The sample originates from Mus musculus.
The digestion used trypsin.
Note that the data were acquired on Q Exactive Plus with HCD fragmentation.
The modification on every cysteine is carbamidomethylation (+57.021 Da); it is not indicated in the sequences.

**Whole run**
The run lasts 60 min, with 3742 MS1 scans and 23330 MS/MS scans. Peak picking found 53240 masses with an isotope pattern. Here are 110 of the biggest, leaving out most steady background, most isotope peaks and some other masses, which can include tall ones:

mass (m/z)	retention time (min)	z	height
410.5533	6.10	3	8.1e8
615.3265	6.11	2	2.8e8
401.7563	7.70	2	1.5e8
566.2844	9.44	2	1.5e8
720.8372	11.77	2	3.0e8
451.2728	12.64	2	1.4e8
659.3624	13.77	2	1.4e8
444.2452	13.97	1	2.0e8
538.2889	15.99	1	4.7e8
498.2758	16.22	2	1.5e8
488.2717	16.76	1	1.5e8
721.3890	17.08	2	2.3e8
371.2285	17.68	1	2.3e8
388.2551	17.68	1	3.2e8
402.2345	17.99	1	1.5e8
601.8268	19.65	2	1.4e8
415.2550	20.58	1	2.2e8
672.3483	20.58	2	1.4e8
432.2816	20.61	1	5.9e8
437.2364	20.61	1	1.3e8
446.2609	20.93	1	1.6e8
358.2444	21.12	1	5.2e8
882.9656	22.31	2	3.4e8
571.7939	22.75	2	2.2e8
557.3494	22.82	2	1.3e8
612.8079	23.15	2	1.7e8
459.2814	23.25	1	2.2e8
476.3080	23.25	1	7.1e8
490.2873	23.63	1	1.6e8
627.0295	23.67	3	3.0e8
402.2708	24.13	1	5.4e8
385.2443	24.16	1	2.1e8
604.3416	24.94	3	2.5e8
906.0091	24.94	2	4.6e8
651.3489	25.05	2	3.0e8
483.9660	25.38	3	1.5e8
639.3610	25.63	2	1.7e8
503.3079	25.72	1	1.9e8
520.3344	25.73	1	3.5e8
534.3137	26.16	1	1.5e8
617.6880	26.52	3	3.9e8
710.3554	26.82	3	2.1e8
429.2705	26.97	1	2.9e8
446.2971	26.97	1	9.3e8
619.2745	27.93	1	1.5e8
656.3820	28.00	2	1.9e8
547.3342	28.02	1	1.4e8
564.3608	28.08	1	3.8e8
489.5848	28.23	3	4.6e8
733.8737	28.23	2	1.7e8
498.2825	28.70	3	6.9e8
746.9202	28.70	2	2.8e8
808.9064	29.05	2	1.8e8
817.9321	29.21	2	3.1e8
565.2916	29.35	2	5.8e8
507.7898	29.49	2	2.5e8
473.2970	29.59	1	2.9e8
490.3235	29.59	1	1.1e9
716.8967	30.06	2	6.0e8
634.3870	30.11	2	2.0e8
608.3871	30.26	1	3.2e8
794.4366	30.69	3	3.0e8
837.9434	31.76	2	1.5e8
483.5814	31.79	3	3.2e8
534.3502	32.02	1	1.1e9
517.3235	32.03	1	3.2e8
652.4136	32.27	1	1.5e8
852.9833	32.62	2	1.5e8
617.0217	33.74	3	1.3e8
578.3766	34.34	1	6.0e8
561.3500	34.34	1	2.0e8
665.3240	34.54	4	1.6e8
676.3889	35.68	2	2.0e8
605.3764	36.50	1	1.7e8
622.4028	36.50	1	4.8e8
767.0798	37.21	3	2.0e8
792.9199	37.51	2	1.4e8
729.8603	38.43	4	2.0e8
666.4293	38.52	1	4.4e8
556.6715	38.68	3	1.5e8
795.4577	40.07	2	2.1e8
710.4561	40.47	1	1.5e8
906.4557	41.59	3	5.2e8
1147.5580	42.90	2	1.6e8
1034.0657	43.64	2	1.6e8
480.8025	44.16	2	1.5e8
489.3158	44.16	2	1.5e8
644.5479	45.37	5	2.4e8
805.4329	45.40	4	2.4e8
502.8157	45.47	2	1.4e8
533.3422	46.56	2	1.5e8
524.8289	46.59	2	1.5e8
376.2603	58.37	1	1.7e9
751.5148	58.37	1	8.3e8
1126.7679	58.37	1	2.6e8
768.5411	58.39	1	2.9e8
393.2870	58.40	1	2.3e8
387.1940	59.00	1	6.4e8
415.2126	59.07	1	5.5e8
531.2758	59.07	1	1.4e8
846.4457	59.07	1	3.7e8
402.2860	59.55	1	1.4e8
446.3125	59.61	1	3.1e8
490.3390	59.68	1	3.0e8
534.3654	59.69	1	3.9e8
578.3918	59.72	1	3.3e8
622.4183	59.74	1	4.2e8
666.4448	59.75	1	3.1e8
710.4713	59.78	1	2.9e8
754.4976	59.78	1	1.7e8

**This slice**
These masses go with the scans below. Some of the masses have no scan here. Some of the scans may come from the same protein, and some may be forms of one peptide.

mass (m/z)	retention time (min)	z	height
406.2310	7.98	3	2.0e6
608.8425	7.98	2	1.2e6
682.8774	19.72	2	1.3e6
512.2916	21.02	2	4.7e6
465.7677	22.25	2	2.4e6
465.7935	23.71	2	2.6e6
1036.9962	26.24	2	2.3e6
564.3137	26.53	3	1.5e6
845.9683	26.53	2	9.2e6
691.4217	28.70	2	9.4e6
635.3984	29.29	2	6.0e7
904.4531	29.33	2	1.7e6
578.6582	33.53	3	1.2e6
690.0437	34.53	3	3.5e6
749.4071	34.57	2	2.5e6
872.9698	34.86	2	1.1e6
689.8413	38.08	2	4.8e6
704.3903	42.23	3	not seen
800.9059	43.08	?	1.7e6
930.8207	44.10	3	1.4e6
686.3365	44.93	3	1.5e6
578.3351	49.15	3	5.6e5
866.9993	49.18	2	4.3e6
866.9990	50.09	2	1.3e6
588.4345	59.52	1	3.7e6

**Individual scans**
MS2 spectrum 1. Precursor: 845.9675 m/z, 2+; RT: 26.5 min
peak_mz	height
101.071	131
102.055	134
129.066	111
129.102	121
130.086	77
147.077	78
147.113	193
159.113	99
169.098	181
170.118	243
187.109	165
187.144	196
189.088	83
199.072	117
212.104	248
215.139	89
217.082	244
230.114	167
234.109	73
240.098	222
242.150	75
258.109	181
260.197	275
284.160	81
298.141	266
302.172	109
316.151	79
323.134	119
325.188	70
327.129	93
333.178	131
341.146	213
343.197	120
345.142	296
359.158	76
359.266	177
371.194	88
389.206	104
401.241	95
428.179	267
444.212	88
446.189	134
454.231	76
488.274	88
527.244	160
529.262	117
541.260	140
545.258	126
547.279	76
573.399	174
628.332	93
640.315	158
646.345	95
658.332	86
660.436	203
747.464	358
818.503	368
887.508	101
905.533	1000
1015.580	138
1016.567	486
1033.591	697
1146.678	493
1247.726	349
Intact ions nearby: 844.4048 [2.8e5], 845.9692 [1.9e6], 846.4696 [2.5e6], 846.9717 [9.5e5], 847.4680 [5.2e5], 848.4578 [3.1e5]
Sequence: VSEQTLQSASSK[+86.0368]VLK
Confidence in the match: high, 90%
From: Synaptojanin-1 (Synj1, Q8CHC4)
Annotated peaks: 147.113 -> y_1; 260.197 -> y_2; 359.266 -> y_3; 573.399 -> y_4; 660.436 -> y_5; 747.464 -> y_6; 818.503 -> y_7; 905.533 -> y_8; 1033.591 -> y_9; 1146.678 -> y_10; 1247.726 -> y_11; 187.109 -> b_2; 316.151 -> b_3; 444.212 -> b_4; 545.258 -> b_5; 129.102 -> y_1-H2O; 130.086 -> y_1-NH3; 401.241 -> y_7-NH3²⁺; 1015.580 -> y_9-H2O; 1016.567 -> y_9-NH3; 169.098 -> b_2-H2O; 298.141 -> b_3-H2O; 527.244 -> b_5-H2O; 159.113 -> a_2; 187.144 -> int TL-CO; 189.088 -> int SE-CO; 199.072 -> int SE-H2O; 212.104 -> int QT-H2O; 215.139 -> int TL; 217.082 -> int SE; 230.114 -> int QT; 240.098 -> int EQ-H2O; 242.150 -> int LQ; 258.109 -> int EQ; 284.160 -> int SK[+86.0368]-H2O; 302.172 -> int SK[+86.0368]; 325.188 -> int QTL-H2O; 327.129 -> int SEQ-H2O; 341.146 -> int EQT-H2O; 343.197 -> int QTL; 345.142 -> int SEQ; 359.158 -> int EQT; 371.194 -> int SSK[+86.0368]-H2O; 389.206 -> int SSK[+86.0368]; 446.189 -> int SEQT; 488.274 -> int SSK[+86.0368]V; 101.071 -> Imm-Q; 102.055 -> Imm-E

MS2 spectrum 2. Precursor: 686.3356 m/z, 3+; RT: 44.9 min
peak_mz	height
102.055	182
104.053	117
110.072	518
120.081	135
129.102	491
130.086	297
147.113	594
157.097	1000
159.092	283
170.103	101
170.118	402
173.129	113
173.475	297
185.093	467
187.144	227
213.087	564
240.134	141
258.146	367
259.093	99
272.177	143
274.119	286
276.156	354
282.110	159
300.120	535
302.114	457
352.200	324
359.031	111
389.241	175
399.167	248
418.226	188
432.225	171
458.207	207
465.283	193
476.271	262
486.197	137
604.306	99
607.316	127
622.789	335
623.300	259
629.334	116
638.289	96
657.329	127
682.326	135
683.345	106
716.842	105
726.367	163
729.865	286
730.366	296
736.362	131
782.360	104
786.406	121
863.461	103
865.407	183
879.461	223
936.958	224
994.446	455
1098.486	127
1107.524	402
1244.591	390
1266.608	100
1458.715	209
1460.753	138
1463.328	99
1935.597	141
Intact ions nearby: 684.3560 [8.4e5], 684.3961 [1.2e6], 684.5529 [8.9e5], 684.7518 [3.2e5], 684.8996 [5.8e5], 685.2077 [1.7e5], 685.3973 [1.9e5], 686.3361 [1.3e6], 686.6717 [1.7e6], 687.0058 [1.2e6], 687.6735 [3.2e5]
Sequence: SPDWIK[+86.0368]HLEEEMSLEK
Confidence in the match: high, 90%
From: Synaptojanin-1 (Synj1, Q8CHC4)
Annotated peaks: 147.113 -> y_1; 276.156 -> y_2; 389.241 -> y_3; 476.271 -> y_4; 607.316 -> y_5; 736.362 -> y_6; 865.407 -> y_7; 994.446 -> y_8; 1107.524 -> y_9; 1244.591 -> y_10; 622.789 -> y_10²⁺; 1458.715 -> y_11; 729.865 -> y_11²⁺; 786.406 -> y_12²⁺; 936.958 -> y_14²⁺; 657.329 -> y_15³⁺; 185.093 -> b_2; 300.120 -> b_3; 486.197 -> b_4; 129.102 -> y_1-H2O; 130.086 -> y_1-NH3; 258.146 -> y_2-H2O; 282.110 -> b_3-H2O; 716.842 -> b_11-H2O²⁺; 782.360 -> b_12-H2O²⁺; 157.097 -> a_2; 458.207 -> a_4; 213.087 -> int PD; 259.093 -> int EE; 274.119 -> int DW-CO; 302.114 -> int DW; 352.200 -> int K[+86.0368]H; 399.167 -> int PDW; 465.283 -> int IK[+86.0368]H; 629.334 -> int DWIK[+86.0368]; 102.055 -> Imm-E; 104.053 -> Imm-M; 110.072 -> Imm-H; 159.092 -> Imm-W; 730.366 -> y_11²⁺ 13C

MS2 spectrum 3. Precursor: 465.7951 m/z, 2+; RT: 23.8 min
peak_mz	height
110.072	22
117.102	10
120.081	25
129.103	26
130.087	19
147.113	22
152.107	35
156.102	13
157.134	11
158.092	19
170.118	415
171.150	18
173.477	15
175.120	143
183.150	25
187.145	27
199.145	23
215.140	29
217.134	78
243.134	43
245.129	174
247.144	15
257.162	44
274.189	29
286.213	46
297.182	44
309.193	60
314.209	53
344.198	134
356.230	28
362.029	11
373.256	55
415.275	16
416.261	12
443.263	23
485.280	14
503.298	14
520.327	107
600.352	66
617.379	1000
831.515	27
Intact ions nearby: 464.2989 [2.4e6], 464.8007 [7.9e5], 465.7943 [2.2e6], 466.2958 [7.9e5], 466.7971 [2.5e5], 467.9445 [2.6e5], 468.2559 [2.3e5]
Sequence: VK[+86.0368]PFVVR
Confidence in the match: high, 90%
From: Hypoxia up-regulated protein 1 (Hyou1, Q9JKR6)
Annotated peaks: 175.120 -> y_1; 274.189 -> y_2; 373.256 -> y_3; 520.327 -> y_4; 617.379 -> y_5; 309.193 -> y_5²⁺; 831.515 -> y_6; 416.261 -> y_6²⁺; 314.209 -> b_2; 158.092 -> y_1-NH3; 257.162 -> y_2-NH3; 356.230 -> y_3-NH3; 503.298 -> y_4-NH3; 600.352 -> y_5-NH3; 297.182 -> b_2-NH3; 286.213 -> a_2; 171.150 -> int VV-CO; 199.145 -> int VV; 217.134 -> int PF-CO; 245.129 -> int PF; 247.144 -> int FV; 344.198 -> int PFV; 443.263 -> int PFVV; 120.081 -> Imm-F

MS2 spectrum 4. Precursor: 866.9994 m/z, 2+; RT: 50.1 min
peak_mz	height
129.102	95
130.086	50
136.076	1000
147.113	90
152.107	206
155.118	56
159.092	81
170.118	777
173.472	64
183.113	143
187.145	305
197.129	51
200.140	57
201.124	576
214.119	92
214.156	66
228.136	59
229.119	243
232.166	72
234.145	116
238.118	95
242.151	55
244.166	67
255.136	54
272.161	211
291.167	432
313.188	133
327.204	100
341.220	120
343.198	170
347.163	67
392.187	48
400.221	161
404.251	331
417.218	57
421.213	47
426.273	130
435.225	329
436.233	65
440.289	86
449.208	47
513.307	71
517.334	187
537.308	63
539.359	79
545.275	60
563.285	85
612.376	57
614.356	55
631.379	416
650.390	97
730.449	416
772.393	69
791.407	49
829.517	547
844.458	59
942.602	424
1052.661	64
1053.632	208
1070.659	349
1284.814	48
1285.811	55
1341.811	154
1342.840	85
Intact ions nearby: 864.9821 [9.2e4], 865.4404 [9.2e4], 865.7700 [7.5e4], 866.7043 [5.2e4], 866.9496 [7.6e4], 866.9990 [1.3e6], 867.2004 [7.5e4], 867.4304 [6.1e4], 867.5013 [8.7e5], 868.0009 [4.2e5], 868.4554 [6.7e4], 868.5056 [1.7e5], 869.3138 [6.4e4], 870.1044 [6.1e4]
Sequence: DLYGK[+86.0368]QIVVNLLGSK
Confidence in the match: high, 90%
From: Synaptojanin-1 (Synj1, Q8CHC4)
Annotated peaks: 147.113 -> y_1; 234.145 -> y_2; 291.167 -> y_3; 404.251 -> y_4; 517.334 -> y_5; 631.379 -> y_6; 730.449 -> y_7; 829.517 -> y_8; 942.602 -> y_9; 1070.659 -> y_10; 1341.811 -> y_12; 229.119 -> b_2; 392.187 -> b_3; 449.208 -> b_4; 129.102 -> y_1-H2O; 130.086 -> y_1-NH3; 614.356 -> y_6-NH3; 1053.632 -> y_10-NH3; 201.124 -> a_2; 200.140 -> int NL-CO; 214.119 -> int VN; 214.156 -> int QI-CO; 228.136 -> int NL; 242.151 -> int QI; 244.166 -> int GK[+86.0368]-CO; 272.161 -> int GK[+86.0368]; 313.188 -> int VVN; 327.204 -> int VNL; 341.220 -> int QIV; 343.198 -> int K[+86.0368]Q; 400.221 -> int GK[+86.0368]Q; 426.273 -> int IVVN; 435.225 -> int YGK[+86.0368]; 440.289 -> int QIVV; 513.307 -> int GK[+86.0368]QI; 563.285 -> int YGK[+86.0368]Q; 136.076 -> Imm-Y

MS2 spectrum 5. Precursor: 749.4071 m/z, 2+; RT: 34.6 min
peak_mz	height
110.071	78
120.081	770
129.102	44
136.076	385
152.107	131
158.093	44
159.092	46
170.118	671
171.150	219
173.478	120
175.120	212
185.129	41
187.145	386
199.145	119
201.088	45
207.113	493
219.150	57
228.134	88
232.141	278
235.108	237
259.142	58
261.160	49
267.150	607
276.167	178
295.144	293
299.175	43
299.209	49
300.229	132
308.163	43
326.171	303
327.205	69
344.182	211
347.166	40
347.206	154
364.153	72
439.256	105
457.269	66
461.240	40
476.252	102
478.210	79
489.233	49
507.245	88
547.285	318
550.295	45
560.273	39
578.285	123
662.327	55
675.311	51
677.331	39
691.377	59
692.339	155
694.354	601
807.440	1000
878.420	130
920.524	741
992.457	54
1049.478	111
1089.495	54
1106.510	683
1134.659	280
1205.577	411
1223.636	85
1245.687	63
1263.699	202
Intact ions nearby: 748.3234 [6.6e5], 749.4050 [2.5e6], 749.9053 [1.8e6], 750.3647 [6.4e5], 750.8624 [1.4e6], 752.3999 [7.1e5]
Sequence: AYEK[+86.0368]ILFAEATR
Confidence in the match: high, 90%
From: 26S proteasome non-ATPase regulatory subunit 8 (Psmd8, Q9CX56)
Annotated peaks: 175.120 -> y_1; 276.167 -> y_2; 347.206 -> y_3; 476.252 -> y_4; 547.285 -> y_5; 694.354 -> y_6; 807.440 -> y_7; 920.524 -> y_8; 1134.659 -> y_9; 1263.699 -> y_10; 235.108 -> b_2; 364.153 -> b_3; 578.285 -> b_4; 691.377 -> b_5; 158.093 -> y_1-NH3; 259.142 -> y_2-NH3; 677.331 -> y_6-NH3; 1245.687 -> y_10-H2O; 560.273 -> b_4-H2O; 207.113 -> a_2; 201.088 -> int AE; 261.160 -> int LF; 326.171 -> int EK[+86.0368]-H2O; 344.182 -> int EK[+86.0368]; 439.256 -> int EK[+86.0368]I-H2O; 457.269 -> int EK[+86.0368]I; 461.240 -> int LFAE; 489.233 -> int YEK[+86.0368]-H2O; 507.245 -> int YEK[+86.0368]; 120.081 -> Imm-F; 136.076 -> Imm-Y

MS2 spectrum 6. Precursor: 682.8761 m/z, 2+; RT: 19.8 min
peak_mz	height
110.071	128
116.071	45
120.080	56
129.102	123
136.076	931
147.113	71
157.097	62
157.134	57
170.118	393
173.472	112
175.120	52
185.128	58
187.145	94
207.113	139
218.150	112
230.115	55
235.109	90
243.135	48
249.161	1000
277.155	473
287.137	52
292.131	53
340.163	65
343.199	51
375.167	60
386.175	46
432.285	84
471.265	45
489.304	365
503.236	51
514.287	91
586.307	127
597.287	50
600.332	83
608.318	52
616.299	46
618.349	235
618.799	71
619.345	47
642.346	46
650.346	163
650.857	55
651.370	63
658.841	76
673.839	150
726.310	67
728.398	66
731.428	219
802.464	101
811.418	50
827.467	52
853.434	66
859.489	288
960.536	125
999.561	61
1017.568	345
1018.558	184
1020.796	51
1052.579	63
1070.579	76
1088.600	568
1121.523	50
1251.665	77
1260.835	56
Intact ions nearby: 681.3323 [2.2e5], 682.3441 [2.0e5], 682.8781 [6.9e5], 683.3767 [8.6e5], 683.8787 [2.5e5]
Sequence: IYAGTGALEGK[+86.0368]AK
Confidence in the match: high, 90%
From: Synaptojanin-1 (Synj1, Q8CHC4)
Annotated peaks: 147.113 -> y_1; 218.150 -> y_2; 432.285 -> y_3; 489.304 -> y_4; 618.349 -> y_5; 731.428 -> y_6; 802.464 -> y_7; 859.489 -> y_8; 960.536 -> y_9; 1017.568 -> y_10; 1088.600 -> y_11; 1251.665 -> y_12; 277.155 -> b_2; 129.102 -> y_1-H2O; 600.332 -> y_5-H2O; 999.561 -> y_10-H2O; 1070.579 -> y_11-H2O; 616.299 -> b_7-H2O; 249.161 -> a_2; 157.134 -> int AL-CO; 185.128 -> int AL; 207.113 -> int YA-CO; 230.115 -> int AGT; 235.109 -> int YA; 243.135 -> int LE; 287.137 -> int AGTG; 292.131 -> int YAG; 343.199 -> int GK[+86.0368]A; 514.287 -> int LEGK[+86.0368]; 136.076 -> Imm-Y

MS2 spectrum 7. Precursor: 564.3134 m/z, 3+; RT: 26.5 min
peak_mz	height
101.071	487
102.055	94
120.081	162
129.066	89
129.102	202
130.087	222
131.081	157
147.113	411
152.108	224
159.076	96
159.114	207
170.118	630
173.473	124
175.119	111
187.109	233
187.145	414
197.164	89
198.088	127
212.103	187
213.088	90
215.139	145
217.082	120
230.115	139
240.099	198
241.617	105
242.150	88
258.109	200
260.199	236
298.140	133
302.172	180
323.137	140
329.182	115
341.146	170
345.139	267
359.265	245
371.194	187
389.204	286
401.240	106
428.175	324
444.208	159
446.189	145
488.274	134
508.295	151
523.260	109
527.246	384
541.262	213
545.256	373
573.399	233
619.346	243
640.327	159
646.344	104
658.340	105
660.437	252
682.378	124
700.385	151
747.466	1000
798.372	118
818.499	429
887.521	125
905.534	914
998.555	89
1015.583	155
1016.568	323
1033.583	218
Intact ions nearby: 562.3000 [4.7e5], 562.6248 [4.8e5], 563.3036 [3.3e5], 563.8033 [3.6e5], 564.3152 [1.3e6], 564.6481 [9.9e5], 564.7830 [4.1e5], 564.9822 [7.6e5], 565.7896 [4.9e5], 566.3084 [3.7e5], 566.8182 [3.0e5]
The same neutral mass as scan 1, in a different charge state and at about the same time. Recurring here: scan 1's y_2, y_3, y_4, y_5, y_6, y_7, y_8 and y_9.
Sequence: VSEQTLQSASSK[+86.0368]VLK
Confidence in the match: high, 90%
From: Synaptojanin-1 (Synj1, Q8CHC4)
Annotated peaks: 147.113 -> y_1; 260.199 -> y_2; 359.265 -> y_3; 573.399 -> y_4; 660.437 -> y_5; 747.466 -> y_6; 818.499 -> y_7; 905.534 -> y_8; 1033.583 -> y_9; 187.109 -> b_2; 444.208 -> b_4; 545.256 -> b_5; 658.340 -> b_6; 129.102 -> y_1-H2O; 130.087 -> y_1-NH3; 401.240 -> y_7-NH3²⁺; 887.521 -> y_8-H2O; 1015.583 -> y_9-H2O; 1016.568 -> y_9-NH3; 508.295 -> y_9-H2O²⁺; 298.140 -> b_3-H2O; 527.246 -> b_5-H2O; 640.327 -> b_6-H2O; 159.114 -> a_2; 131.081 -> int SA-CO; 159.076 -> int SA; 187.145 -> int TL-CO; 212.103 -> int QT-H2O; 215.139 -> int TL; 217.082 -> int SE; 230.115 -> int QT; 240.099 -> int EQ-H2O; 242.150 -> int LQ; 258.109 -> int EQ; 302.172 -> int SK[+86.0368]; 329.182 -> int LQS; 345.139 -> int SEQ; 371.194 -> int SSK[+86.0368]-H2O; 389.204 -> int SSK[+86.0368]; 446.189 -> int SEQT; 488.274 -> int SSK[+86.0368]V; 101.071 -> Imm-Q; 102.055 -> Imm-E

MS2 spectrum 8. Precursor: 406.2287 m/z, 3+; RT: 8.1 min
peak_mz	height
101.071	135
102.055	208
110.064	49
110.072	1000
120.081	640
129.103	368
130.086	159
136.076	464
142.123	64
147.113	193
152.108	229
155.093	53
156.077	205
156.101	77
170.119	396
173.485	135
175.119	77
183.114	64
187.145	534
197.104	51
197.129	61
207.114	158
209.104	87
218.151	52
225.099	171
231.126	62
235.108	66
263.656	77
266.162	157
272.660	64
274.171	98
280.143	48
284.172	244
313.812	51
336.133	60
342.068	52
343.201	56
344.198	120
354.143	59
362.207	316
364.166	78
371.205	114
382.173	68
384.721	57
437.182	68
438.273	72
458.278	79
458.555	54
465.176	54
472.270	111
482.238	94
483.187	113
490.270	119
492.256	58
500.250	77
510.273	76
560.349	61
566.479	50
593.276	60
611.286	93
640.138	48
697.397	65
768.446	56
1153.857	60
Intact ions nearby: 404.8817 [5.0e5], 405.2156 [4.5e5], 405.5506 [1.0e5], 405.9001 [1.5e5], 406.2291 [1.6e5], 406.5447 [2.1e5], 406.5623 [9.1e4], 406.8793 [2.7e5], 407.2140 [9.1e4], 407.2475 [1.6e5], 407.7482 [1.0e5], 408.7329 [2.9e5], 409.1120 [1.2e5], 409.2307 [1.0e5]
Sequence: TIYAAHK[+86.0368]QAK
Confidence in the match: moderate, 75%
From: Synaptojanin-1 (Synj1, Q8CHC4), if the peptide is right
Annotated peaks: 147.113 -> y_1; 218.151 -> y_2; 560.349 -> y_4; 697.397 -> y_5; 768.446 -> y_6; 384.721 -> y_6²⁺; 129.103 -> y_1-H2O; 130.086 -> y_1-NH3; 197.129 -> b_2-H2O; 187.145 -> a_2; 280.143 -> int AAH; 101.071 -> Imm-Q; 110.072 -> Imm-H; 136.076 -> Imm-Y

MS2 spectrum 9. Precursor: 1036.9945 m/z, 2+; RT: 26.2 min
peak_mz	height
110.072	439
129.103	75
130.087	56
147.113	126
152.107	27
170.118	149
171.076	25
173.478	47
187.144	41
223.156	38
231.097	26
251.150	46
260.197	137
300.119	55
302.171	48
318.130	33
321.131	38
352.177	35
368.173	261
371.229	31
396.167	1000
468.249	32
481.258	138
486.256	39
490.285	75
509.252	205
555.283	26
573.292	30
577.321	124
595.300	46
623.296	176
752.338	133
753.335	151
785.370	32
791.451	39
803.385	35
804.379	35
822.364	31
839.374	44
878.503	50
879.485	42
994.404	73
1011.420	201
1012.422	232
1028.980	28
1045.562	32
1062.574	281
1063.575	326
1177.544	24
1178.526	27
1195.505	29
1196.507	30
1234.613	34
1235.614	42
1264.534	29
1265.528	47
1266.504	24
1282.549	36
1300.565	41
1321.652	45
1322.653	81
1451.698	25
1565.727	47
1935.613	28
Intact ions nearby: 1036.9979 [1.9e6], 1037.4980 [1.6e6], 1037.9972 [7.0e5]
Sequence: no confident match

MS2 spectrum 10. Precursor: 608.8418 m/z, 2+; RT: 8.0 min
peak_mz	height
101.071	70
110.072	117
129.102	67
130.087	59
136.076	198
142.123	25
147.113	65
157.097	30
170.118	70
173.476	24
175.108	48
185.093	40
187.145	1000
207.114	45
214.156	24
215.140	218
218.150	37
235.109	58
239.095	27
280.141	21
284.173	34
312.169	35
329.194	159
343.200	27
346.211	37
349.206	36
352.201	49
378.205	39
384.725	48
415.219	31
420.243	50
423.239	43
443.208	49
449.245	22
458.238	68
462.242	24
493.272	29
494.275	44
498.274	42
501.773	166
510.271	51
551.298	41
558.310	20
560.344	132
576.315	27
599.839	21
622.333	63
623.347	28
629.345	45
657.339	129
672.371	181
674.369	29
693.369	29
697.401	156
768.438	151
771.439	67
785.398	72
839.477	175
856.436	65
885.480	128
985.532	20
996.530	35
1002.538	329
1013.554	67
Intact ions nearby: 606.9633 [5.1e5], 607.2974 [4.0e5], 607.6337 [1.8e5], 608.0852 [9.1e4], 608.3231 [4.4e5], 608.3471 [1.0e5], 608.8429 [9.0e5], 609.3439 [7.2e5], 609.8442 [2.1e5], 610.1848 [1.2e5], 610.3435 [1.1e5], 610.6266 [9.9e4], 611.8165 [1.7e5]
Sequence: TIYAAHK[+86.0368]QAK
Confidence in the match: high, 90%
From: Synaptojanin-1 (Synj1, Q8CHC4)
Annotated peaks: 147.113 -> y_1; 218.150 -> y_2; 346.211 -> y_3; 560.344 -> y_4; 697.401 -> y_5; 349.206 -> y_5²⁺; 768.438 -> y_6; 384.725 -> y_6²⁺; 839.477 -> y_7; 420.243 -> y_7²⁺; 1002.538 -> y_8; 501.773 -> y_8²⁺; 558.310 -> y_9²⁺; 215.140 -> b_2; 378.205 -> b_3; 449.245 -> b_4; 657.339 -> b_6; 129.102 -> y_1-H2O; 130.087 -> y_1-NH3; 187.145 -> a_2; 629.345 -> a_6; 599.839 -> parent-H2O²⁺; 207.114 -> int YA-CO; 235.109 -> int YA; 280.141 -> int AAH; 343.200 -> int K[+86.0368]Q; 352.201 -> int HK[+86.0368]; 423.239 -> int AHK[+86.0368]; 443.208 -> int YAAH; 494.275 -> int AAHK[+86.0368]; 551.298 -> int AHK[+86.0368]Q; 101.071 -> Imm-Q; 110.072 -> Imm-H; 136.076 -> Imm-Y

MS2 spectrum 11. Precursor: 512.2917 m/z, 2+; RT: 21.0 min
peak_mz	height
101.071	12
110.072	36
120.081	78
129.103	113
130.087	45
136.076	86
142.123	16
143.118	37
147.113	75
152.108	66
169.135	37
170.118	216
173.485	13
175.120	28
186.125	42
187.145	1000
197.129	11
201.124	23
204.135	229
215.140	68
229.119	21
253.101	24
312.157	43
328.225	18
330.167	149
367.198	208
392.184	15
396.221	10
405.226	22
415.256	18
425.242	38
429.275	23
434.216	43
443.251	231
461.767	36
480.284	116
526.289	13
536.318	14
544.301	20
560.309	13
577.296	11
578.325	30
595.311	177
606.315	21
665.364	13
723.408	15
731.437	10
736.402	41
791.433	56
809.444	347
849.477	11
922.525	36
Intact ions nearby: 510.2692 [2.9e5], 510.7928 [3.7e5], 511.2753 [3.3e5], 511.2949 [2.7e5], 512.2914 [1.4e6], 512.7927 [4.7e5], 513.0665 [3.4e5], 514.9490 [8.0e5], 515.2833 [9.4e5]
Sequence: TLK[+86.0368]DLYGK
Confidence in the match: high, 90%
From: Synaptojanin-1 (Synj1, Q8CHC4)
Annotated peaks: 147.113 -> y_1; 204.135 -> y_2; 367.198 -> y_3; 480.284 -> y_4; 595.311 -> y_5; 809.444 -> y_6; 405.226 -> y_6²⁺; 922.525 -> y_7; 461.767 -> y_7²⁺; 215.140 -> b_2; 429.275 -> b_3; 544.301 -> b_4; 129.103 -> y_1-H2O; 130.087 -> y_1-NH3; 186.125 -> y_2-H2O; 577.296 -> y_5-H2O; 791.433 -> y_6-H2O; 396.221 -> y_6-H2O²⁺; 197.129 -> b_2-H2O; 526.289 -> b_4-H2O; 187.145 -> a_2; 201.124 -> int DL-CO; 229.119 -> int DL; 328.225 -> int LK[+86.0368]; 330.167 -> int K[+86.0368]D; 392.184 -> int DLY; 443.251 -> int LK[+86.0368]D; 606.315 -> int K[+86.0368]DLY; 136.076 -> Imm-Y

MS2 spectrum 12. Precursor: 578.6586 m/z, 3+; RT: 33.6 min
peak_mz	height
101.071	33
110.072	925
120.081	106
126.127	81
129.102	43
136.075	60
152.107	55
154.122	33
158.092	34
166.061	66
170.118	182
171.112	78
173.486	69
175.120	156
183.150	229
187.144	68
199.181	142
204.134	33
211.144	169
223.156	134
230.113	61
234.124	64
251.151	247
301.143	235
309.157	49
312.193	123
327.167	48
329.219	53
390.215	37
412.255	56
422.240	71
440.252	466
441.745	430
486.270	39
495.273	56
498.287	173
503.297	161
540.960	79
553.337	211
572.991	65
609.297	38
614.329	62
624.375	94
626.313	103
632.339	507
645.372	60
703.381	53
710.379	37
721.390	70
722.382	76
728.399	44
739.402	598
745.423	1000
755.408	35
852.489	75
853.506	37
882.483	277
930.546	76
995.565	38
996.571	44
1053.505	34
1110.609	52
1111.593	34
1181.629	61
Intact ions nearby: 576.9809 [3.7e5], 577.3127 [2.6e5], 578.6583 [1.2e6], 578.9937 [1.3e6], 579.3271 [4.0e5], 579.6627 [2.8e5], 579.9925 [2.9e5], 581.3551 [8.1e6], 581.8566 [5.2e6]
Sequence: not identified

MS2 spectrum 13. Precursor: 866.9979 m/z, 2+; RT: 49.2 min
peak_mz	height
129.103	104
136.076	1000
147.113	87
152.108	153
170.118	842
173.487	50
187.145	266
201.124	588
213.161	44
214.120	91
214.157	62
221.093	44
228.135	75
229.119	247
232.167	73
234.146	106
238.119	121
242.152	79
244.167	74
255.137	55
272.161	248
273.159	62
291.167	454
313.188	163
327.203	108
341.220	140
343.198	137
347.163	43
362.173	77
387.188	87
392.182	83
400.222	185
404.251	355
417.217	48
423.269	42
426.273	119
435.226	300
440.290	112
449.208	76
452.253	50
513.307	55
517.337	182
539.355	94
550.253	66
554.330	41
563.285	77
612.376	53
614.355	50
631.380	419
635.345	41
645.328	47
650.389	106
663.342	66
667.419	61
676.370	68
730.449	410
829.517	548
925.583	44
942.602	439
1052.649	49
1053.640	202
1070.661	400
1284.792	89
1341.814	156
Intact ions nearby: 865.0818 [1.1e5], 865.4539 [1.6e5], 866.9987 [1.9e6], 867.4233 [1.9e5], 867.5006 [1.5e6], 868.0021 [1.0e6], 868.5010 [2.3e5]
Same precursor as scan 4. The peaks in common include that scan's y_4, y_5, y_6, y_7, y_8, y_9, y_10 and y_12.
Sequence: DLYGK[+86.0368]QIVVNLLGSK
Confidence in the match: high, 90%
From: Synaptojanin-1 (Synj1, Q8CHC4)
Annotated peaks: 147.113 -> y_1; 234.146 -> y_2; 291.167 -> y_3; 404.251 -> y_4; 517.337 -> y_5; 631.380 -> y_6; 730.449 -> y_7; 829.517 -> y_8; 942.602 -> y_9; 1070.661 -> y_10; 1284.792 -> y_11; 1341.814 -> y_12; 229.119 -> b_2; 392.182 -> b_3; 449.208 -> b_4; 663.342 -> b_5; 129.103 -> y_1-H2O; 273.159 -> y_3-H2O; 614.355 -> y_6-NH3; 925.583 -> y_9-NH3; 1052.649 -> y_10-H2O; 1053.640 -> y_10-NH3; 645.328 -> b_5-H2O; 201.124 -> a_2; 635.345 -> a_5; 213.161 -> int IV; 214.120 -> int VN; 214.157 -> int QI-CO; 221.093 -> int YG; 228.135 -> int NL; 242.152 -> int QI; 244.167 -> int GK[+86.0368]-CO; 272.161 -> int GK[+86.0368]; 313.188 -> int VVN; 327.203 -> int VNL; 341.220 -> int QIV; 343.198 -> int K[+86.0368]Q; 400.222 -> int GK[+86.0368]Q; 426.273 -> int IVVN; 435.226 -> int YGK[+86.0368]; 440.290 -> int QIVV; 513.307 -> int GK[+86.0368]QI; 563.285 -> int YGK[+86.0368]Q; 136.076 -> Imm-Y

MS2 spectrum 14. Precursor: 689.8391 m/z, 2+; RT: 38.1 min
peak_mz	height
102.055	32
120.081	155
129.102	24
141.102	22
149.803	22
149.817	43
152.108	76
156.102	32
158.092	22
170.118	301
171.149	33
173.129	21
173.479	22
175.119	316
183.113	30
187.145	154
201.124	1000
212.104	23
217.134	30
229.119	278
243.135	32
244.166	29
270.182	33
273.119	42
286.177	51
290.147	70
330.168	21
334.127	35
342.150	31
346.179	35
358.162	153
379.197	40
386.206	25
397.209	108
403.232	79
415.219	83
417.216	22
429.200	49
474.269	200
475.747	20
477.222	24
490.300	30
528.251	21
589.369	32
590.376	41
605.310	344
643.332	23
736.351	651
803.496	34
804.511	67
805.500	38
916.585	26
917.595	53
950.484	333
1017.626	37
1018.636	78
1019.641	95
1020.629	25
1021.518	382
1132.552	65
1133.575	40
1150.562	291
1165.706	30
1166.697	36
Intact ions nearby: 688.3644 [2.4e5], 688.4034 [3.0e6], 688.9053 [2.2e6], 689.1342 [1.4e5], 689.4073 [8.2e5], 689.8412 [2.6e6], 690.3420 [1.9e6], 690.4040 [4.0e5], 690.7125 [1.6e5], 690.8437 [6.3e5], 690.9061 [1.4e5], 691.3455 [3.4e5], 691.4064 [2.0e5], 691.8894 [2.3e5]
Sequence: DIEAK[+86.0368]MMALDR
Confidence in the match: high, 90%
From: Hypoxia up-regulated protein 1 (Hyou1, Q9JKR6)
Annotated peaks: 175.119 -> y_1; 290.147 -> y_2; 403.232 -> y_3; 474.269 -> y_4; 605.310 -> y_5; 736.351 -> y_6; 950.484 -> y_7; 475.747 -> y_7²⁺; 1021.518 -> y_8; 1150.562 -> y_9; 229.119 -> b_2; 358.162 -> b_3; 429.200 -> b_4; 643.332 -> b_5; 158.092 -> y_1-NH3; 273.119 -> y_2-NH3; 386.206 -> y_3-NH3; 1132.552 -> y_9-H2O; 201.124 -> a_2; 330.168 -> a_3; 243.135 -> int IE; 286.177 -> int AK[+86.0368]; 334.127 -> int MMA; 346.179 -> int K[+86.0368]M; 397.209 -> int EAK[+86.0368]-H2O; 415.219 -> int EAK[+86.0368]; 417.216 -> int AK[+86.0368]M; 477.222 -> int K[+86.0368]MM; 102.055 -> Imm-E

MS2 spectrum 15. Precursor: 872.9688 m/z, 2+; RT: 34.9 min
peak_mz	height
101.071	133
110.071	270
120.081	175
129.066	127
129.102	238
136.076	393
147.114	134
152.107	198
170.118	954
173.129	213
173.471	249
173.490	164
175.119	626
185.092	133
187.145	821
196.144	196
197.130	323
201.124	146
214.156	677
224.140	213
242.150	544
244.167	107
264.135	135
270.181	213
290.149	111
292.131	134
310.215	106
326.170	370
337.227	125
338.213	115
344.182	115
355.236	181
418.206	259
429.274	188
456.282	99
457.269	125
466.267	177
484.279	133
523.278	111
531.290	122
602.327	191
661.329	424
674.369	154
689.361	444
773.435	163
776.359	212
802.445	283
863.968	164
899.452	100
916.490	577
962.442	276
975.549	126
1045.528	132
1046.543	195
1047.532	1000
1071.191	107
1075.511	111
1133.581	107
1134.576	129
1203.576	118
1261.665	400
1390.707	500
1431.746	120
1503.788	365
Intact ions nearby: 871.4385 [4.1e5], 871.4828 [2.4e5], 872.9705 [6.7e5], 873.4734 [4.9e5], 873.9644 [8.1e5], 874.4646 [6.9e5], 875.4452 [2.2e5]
Sequence: QLIEK[+86.0368]MNLSAIQDR
Confidence in the match: high, 90%
From: ADP-ribosylation factor-like protein 8B (Arl8b, Q9CQW2)
Annotated peaks: 175.119 -> y_1; 290.149 -> y_2; 418.206 -> y_3; 531.290 -> y_4; 602.327 -> y_5; 689.361 -> y_6; 802.445 -> y_7; 916.490 -> y_8; 1047.532 -> y_9; 1261.665 -> y_10; 1390.707 -> y_11; 1503.788 -> y_12; 242.150 -> b_2; 355.236 -> b_3; 484.279 -> b_4; 224.140 -> b_2-H2O; 337.227 -> b_3-H2O; 338.213 -> b_3-NH3; 466.267 -> b_4-H2O; 101.071 -> a_1; 214.156 -> a_2; 456.282 -> a_4; 863.968 -> parent-H2O²⁺; 173.129 -> int LS-CO; 201.124 -> int LS; 326.170 -> int EK[+86.0368]-H2O; 344.182 -> int EK[+86.0368]; 457.269 -> int IEK[+86.0368]

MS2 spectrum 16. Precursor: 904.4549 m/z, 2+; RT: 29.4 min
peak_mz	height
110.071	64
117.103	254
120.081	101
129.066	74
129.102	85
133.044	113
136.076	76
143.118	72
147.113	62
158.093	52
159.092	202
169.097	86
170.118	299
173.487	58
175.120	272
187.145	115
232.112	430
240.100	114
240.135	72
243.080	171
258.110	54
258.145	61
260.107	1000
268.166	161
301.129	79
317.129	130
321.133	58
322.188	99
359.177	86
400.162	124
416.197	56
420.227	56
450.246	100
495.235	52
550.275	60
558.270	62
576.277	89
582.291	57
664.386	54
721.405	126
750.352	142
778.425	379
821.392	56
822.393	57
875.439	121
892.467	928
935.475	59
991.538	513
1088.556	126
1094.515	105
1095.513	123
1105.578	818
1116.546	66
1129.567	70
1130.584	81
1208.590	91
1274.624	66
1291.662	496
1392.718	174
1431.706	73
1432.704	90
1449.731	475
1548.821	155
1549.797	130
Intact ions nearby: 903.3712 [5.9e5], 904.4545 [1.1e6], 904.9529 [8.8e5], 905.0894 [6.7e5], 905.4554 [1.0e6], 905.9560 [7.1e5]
Sequence: VCVGTWNVNGGK[+86.0368]QFR
Confidence in the match: high, 90%
From: Synaptojanin-1 (Synj1, Q8CHC4)
Annotated peaks: 175.120 -> y_1; 322.188 -> y_2; 450.246 -> y_3; 664.386 -> y_4; 721.405 -> y_5; 778.425 -> y_6; 892.467 -> y_7; 991.538 -> y_8; 1105.578 -> y_9; 1291.662 -> y_10; 1392.718 -> y_11; 1449.731 -> y_12; 1548.821 -> y_13; 260.107 -> b_2; 359.177 -> b_3; 416.197 -> b_4; 158.093 -> y_1-NH3; 875.439 -> y_7-NH3; 1088.556 -> y_9-NH3; 1274.624 -> y_10-NH3; 1431.706 -> y_12-H2O; 1432.704 -> y_12-NH3; 232.112 -> a_2; 240.135 -> int VGT-H2O; 258.145 -> int VGT; 301.129 -> int WN; 317.129 -> int CVG; 120.081 -> Imm-F; 133.044 -> Imm-C(cam); 159.092 -> Imm-W

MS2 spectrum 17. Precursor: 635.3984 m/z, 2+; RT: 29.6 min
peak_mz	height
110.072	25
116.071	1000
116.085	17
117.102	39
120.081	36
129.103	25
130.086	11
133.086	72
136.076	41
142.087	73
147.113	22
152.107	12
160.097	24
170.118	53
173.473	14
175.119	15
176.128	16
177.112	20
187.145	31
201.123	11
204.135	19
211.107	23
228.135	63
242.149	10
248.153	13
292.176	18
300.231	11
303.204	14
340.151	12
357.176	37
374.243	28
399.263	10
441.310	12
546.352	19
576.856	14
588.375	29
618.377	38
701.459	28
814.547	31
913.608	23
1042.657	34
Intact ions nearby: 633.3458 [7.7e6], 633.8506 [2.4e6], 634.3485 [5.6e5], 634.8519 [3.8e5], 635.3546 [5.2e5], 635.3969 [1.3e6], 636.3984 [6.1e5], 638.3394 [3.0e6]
Sequence: VQEVLLK[+86.0368]AVGK
Confidence in the match: high, 90%
From: Hypoxia up-regulated protein 1 (Hyou1, Q9JKR6)
Annotated peaks: 147.113 -> y_1; 204.135 -> y_2; 303.204 -> y_3; 374.243 -> y_4; 588.375 -> y_5; 701.459 -> y_6; 814.547 -> y_7; 913.608 -> y_8; 1042.657 -> y_9; 228.135 -> b_2; 357.176 -> b_3; 129.103 -> y_1-H2O; 130.086 -> y_1-NH3; 399.263 -> y_7-NH3²⁺; 576.856 -> y_10-H2O²⁺; 211.107 -> b_2-NH3; 340.151 -> b_3-NH3

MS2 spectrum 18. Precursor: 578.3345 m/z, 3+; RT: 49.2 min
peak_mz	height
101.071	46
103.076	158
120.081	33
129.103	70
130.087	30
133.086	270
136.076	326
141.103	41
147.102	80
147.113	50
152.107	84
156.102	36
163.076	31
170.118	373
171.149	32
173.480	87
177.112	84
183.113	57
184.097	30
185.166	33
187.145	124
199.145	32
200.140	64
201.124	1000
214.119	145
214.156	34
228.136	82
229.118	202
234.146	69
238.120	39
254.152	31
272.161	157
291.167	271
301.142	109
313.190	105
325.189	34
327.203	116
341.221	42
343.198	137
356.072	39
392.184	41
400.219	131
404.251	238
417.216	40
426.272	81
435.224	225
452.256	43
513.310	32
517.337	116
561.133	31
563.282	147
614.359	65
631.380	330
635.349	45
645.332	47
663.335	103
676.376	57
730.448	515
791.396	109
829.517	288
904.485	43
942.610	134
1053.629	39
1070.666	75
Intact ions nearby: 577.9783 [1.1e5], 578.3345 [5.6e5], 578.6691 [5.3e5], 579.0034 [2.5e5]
The same neutral mass as scan 13, at another charge and at about the same time. Shared peaks include that scan's y_3, y_4, y_5, y_6, y_7, y_8, y_9 and y_10.
Sequence: DLYGK[+86.0368]QIVVNLLGSK
Confidence in the match: high, 90%
From: Synaptojanin-1 (Synj1, Q8CHC4)
Annotated peaks: 147.113 -> y_1; 234.146 -> y_2; 291.167 -> y_3; 404.251 -> y_4; 517.337 -> y_5; 631.380 -> y_6; 730.448 -> y_7; 829.517 -> y_8; 942.610 -> y_9; 1070.666 -> y_10; 229.118 -> b_2; 392.184 -> b_3; 663.335 -> b_5; 791.396 -> b_6; 904.485 -> b_7; 129.103 -> y_1-H2O; 130.087 -> y_1-NH3; 614.359 -> y_6-NH3; 1053.629 -> y_10-NH3; 645.332 -> b_5-H2O; 201.124 -> a_2; 171.149 -> int VV-CO; 199.145 -> int VV; 200.140 -> int NL-CO; 214.119 -> int VN; 228.136 -> int NL; 272.161 -> int GK[+86.0368]; 313.190 -> int VVN; 327.203 -> int VNL; 341.221 -> int QIV; 343.198 -> int K[+86.0368]Q; 400.219 -> int GK[+86.0368]Q; 426.272 -> int IVVN; 435.224 -> int YGK[+86.0368]; 563.282 -> int YGK[+86.0368]Q; 101.071 -> Imm-Q; 136.076 -> Imm-Y

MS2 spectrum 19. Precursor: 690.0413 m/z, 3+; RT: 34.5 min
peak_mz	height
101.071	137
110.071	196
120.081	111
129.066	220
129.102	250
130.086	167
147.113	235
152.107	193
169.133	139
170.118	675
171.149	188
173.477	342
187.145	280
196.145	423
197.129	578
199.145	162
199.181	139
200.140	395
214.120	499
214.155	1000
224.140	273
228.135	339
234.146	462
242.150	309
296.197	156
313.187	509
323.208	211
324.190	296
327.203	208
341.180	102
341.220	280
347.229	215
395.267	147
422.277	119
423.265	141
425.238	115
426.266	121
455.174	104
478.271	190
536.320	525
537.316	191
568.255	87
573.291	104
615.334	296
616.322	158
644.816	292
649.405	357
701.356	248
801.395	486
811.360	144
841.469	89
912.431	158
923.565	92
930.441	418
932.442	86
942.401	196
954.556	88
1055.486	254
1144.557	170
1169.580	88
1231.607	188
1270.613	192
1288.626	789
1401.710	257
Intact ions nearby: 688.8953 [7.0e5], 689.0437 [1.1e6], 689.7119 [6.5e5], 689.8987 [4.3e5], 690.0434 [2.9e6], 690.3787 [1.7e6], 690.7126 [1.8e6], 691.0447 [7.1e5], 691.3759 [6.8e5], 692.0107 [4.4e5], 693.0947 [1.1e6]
Sequence: QIVVNLLGSK[+86.0368]EGEHMLSK
Confidence in the match: high, 90%
From: Synaptojanin-1 (Synj1, Q8CHC4)
Annotated peaks: 147.113 -> y_1; 234.146 -> y_2; 347.229 -> y_3; 478.271 -> y_4; 615.334 -> y_5; 801.395 -> y_7; 930.441 -> y_8; 1231.607 -> y_10; 1288.626 -> y_11; 644.816 -> y_11²⁺; 1401.710 -> y_12; 701.356 -> y_12²⁺; 242.150 -> b_2; 341.220 -> b_3; 129.102 -> y_1-H2O; 130.086 -> y_1-NH3; 912.431 -> y_8-H2O; 1270.613 -> y_11-H2O; 224.140 -> b_2-H2O; 323.208 -> b_3-H2O; 324.190 -> b_3-NH3; 422.277 -> b_4-H2O; 423.265 -> b_4-NH3; 536.320 -> b_5-H2O; 649.405 -> b_6-H2O; 101.071 -> a_1; 214.155 -> a_2; 171.149 -> int VV-CO; 199.145 -> int VV; 200.140 -> int NL-CO; 214.120 -> int VN; 228.135 -> int NL; 313.187 -> int VVN; 327.203 -> int VNL; 455.174 -> int GEHM; 110.071 -> Imm-H

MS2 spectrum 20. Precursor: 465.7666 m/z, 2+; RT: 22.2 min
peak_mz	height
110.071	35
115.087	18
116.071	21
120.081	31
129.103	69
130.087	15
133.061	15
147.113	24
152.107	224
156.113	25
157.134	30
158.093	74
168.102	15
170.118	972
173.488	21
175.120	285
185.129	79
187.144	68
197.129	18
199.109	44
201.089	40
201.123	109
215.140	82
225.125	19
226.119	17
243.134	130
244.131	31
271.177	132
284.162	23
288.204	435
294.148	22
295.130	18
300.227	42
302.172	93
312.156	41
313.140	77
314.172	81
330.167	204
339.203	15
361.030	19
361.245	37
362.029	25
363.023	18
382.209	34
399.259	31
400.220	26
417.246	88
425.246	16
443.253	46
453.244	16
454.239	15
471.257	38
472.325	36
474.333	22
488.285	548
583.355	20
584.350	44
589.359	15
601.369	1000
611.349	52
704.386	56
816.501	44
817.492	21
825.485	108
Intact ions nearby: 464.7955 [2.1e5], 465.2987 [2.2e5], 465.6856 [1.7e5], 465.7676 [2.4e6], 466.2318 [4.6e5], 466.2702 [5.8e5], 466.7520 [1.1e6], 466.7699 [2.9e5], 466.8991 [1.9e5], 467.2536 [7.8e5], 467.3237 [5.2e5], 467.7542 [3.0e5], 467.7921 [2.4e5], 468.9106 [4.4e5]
Sequence: DK[+86.0368]LAELR
Confidence in the match: high, 90%
From: Hypoxia up-regulated protein 1 (Hyou1, Q9JKR6)
Annotated peaks: 175.120 -> y_1; 288.204 -> y_2; 417.246 -> y_3; 488.285 -> y_4; 601.369 -> y_5; 330.167 -> b_2; 443.253 -> b_3; 158.093 -> y_1-NH3; 271.177 -> y_2-NH3; 400.220 -> y_3-NH3; 471.257 -> y_4-NH3; 583.355 -> y_5-H2O; 312.156 -> b_2-H2O; 313.140 -> b_2-NH3; 302.172 -> a_2; 157.134 -> int LA-CO; 185.129 -> int LA; 201.089 -> int AE; 215.140 -> int EL-CO; 225.125 -> int EL-H2O; 243.134 -> int EL; 314.172 -> int LAE; 399.259 -> int K[+86.0368]LA

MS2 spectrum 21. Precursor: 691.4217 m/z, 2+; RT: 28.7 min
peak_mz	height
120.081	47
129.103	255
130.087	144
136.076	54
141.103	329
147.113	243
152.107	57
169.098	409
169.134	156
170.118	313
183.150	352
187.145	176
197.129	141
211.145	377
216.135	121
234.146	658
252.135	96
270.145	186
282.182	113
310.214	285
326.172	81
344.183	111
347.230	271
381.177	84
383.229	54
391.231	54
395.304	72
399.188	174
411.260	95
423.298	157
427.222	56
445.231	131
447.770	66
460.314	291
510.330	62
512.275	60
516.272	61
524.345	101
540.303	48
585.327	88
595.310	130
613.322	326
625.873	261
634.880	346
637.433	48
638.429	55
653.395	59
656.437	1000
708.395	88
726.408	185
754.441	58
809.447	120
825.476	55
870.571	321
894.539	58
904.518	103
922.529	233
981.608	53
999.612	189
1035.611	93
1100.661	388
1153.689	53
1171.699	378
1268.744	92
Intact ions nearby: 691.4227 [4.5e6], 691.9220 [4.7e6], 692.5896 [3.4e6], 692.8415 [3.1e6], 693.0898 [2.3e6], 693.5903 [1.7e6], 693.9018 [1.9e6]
Sequence: LPATEK[+86.0368]PVLLSK
Confidence in the match: high, 90%
From: Hypoxia up-regulated protein 1 (Hyou1, Q9JKR6)
Annotated peaks: 147.113 -> y_1; 234.146 -> y_2; 347.230 -> y_3; 460.314 -> y_4; 656.437 -> y_6; 870.571 -> y_7; 999.612 -> y_8; 1100.661 -> y_9; 1171.699 -> y_10; 1268.744 -> y_11; 634.880 -> y_11²⁺; 211.145 -> b_2; 282.182 -> b_3; 383.229 -> b_4; 512.275 -> b_5; 726.408 -> b_6; 922.529 -> b_8; 1035.611 -> b_9; 129.103 -> y_1-H2O; 130.087 -> y_1-NH3; 216.135 -> y_2-H2O; 638.429 -> y_6-H2O; 981.608 -> y_8-H2O; 1153.689 -> y_10-H2O; 625.873 -> y_11-H2O²⁺; 708.395 -> b_6-H2O; 904.518 -> b_8-H2O; 183.150 -> a_2; 894.539 -> a_8; 141.103 -> int PA-CO; 169.098 -> int PA; 169.134 -> int PV-CO; 197.129 -> int PV; 252.135 -> int PAT-H2O; 270.145 -> int PAT; 310.214 -> int PVL; 326.172 -> int EK[+86.0368]-H2O; 344.183 -> int EK[+86.0368]; 399.188 -> int PATE; 411.260 -> int K[+86.0368]PV; 423.298 -> int PVLL; 427.222 -> int TEK[+86.0368]-H2O; 445.231 -> int TEK[+86.0368]; 510.330 -> int PVLLS; 524.345 -> int K[+86.0368]PVL; 540.303 -> int EK[+86.0368]PV; 613.322 -> int PATEK[+86.0368]

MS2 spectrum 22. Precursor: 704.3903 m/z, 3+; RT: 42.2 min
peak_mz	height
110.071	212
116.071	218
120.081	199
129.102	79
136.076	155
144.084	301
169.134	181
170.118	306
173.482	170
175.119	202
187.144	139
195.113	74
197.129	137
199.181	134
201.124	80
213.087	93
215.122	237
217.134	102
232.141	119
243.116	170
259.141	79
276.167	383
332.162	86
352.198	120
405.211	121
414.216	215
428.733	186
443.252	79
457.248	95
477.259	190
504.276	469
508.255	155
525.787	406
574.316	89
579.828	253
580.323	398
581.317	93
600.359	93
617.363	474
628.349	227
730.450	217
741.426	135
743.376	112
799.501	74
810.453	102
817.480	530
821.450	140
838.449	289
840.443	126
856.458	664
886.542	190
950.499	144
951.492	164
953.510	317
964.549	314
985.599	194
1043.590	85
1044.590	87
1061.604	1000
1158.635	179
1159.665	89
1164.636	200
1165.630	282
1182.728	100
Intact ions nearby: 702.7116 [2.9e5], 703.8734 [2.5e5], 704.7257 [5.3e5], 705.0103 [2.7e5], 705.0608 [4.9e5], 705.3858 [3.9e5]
Sequence: IYHK[+86.0368]LDPPPFSLIVETR
Confidence in the match: high, 90%
From: Synaptojanin-1 (Synj1, Q8CHC4)
Annotated peaks: 175.119 -> y_1; 276.167 -> y_2; 405.211 -> y_3; 504.276 -> y_4; 617.363 -> y_5; 730.450 -> y_6; 817.480 -> y_7; 964.549 -> y_8; 1061.604 -> y_9; 579.828 -> y_10²⁺; 414.216 -> b_3; 628.349 -> b_4; 741.426 -> b_5; 856.458 -> b_6; 428.733 -> b_6²⁺; 953.510 -> b_7; 477.259 -> b_7²⁺; 525.787 -> b_8²⁺; 574.316 -> b_9²⁺; 1043.590 -> y_9-H2O; 259.141 -> b_2-H2O; 838.449 -> b_6-H2O; 195.113 -> int PP; 201.124 -> int SL; 213.087 -> int DP; 332.162 -> int PFS; 352.198 -> int HK[+86.0368]; 443.252 -> int K[+86.0368]LD; 110.071 -> Imm-H; 120.081 -> Imm-F; 136.076 -> Imm-Y; 1044.590 -> y_9-H2O 13C

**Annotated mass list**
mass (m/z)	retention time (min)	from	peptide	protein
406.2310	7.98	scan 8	TIYAAHK[+86.0368]QAK (uncertain)	Synj1, if the peptide is right
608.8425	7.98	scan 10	TIYAAHK[+86.0368]QAK	Synj1
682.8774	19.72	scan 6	IYAGTGALEGK[+86.0368]AK	Synj1
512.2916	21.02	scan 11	TLK[+86.0368]DLYGK	Synj1
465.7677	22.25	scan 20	DK[+86.0368]LAELR	Hyou1
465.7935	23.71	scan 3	VK[+86.0368]PFVVR	Hyou1
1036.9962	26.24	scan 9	no label	-
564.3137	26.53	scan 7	VSEQTLQSASSK[+86.0368]VLK	Synj1
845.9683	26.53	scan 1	VSEQTLQSASSK[+86.0368]VLK	Synj1
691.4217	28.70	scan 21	LPATEK[+86.0368]PVLLSK	Hyou1
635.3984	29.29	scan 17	VQEVLLK[+86.0368]AVGK	Hyou1
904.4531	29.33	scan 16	VCVGTWNVNGGK[+86.0368]QFR	Synj1
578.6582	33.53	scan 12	no label	-
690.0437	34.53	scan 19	QIVVNLLGSK[+86.0368]EGEHMLSK	Synj1
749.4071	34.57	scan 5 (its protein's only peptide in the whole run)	AYEK[+86.0368]ILFAEATR	Psmd8 (rests on one peptide)
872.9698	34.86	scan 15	QLIEK[+86.0368]MNLSAIQDR	Arl8b
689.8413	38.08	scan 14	DIEAK[+86.0368]MMALDR	Hyou1
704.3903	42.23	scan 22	IYHK[+86.0368]LDPPPFSLIVETR	Synj1
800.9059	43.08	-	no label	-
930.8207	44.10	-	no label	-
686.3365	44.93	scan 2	SPDWIK[+86.0368]HLEEEMSLEK	Synj1
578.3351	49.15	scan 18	DLYGK[+86.0368]QIVVNLLGSK	Synj1
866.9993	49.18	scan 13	DLYGK[+86.0368]QIVVNLLGSK	Synj1
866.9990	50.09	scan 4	DLYGK[+86.0368]QIVVNLLGSK	Synj1
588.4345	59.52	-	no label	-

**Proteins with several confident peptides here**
- Scans 1, 2, 4, 6, 7, 10, 11, 13, 16, 18, 19 and 22: 9 peptides of Synaptojanin-1 (Synj1, Q8CHC4). These scans cover residues 9-25, 191-200, 288-313, 439-451, 504-518, 535-549 and 970-985 of its 1574 residues. Scan 8 may belong here too.
- Scans 3, 14, 17, 20 and 21: 5 peptides of Hypoxia up-regulated protein 1 (Hyou1, Q9JKR6). These scans cover residues 392-402, 432-438, 796-802 and 878-900 of its 999 residues.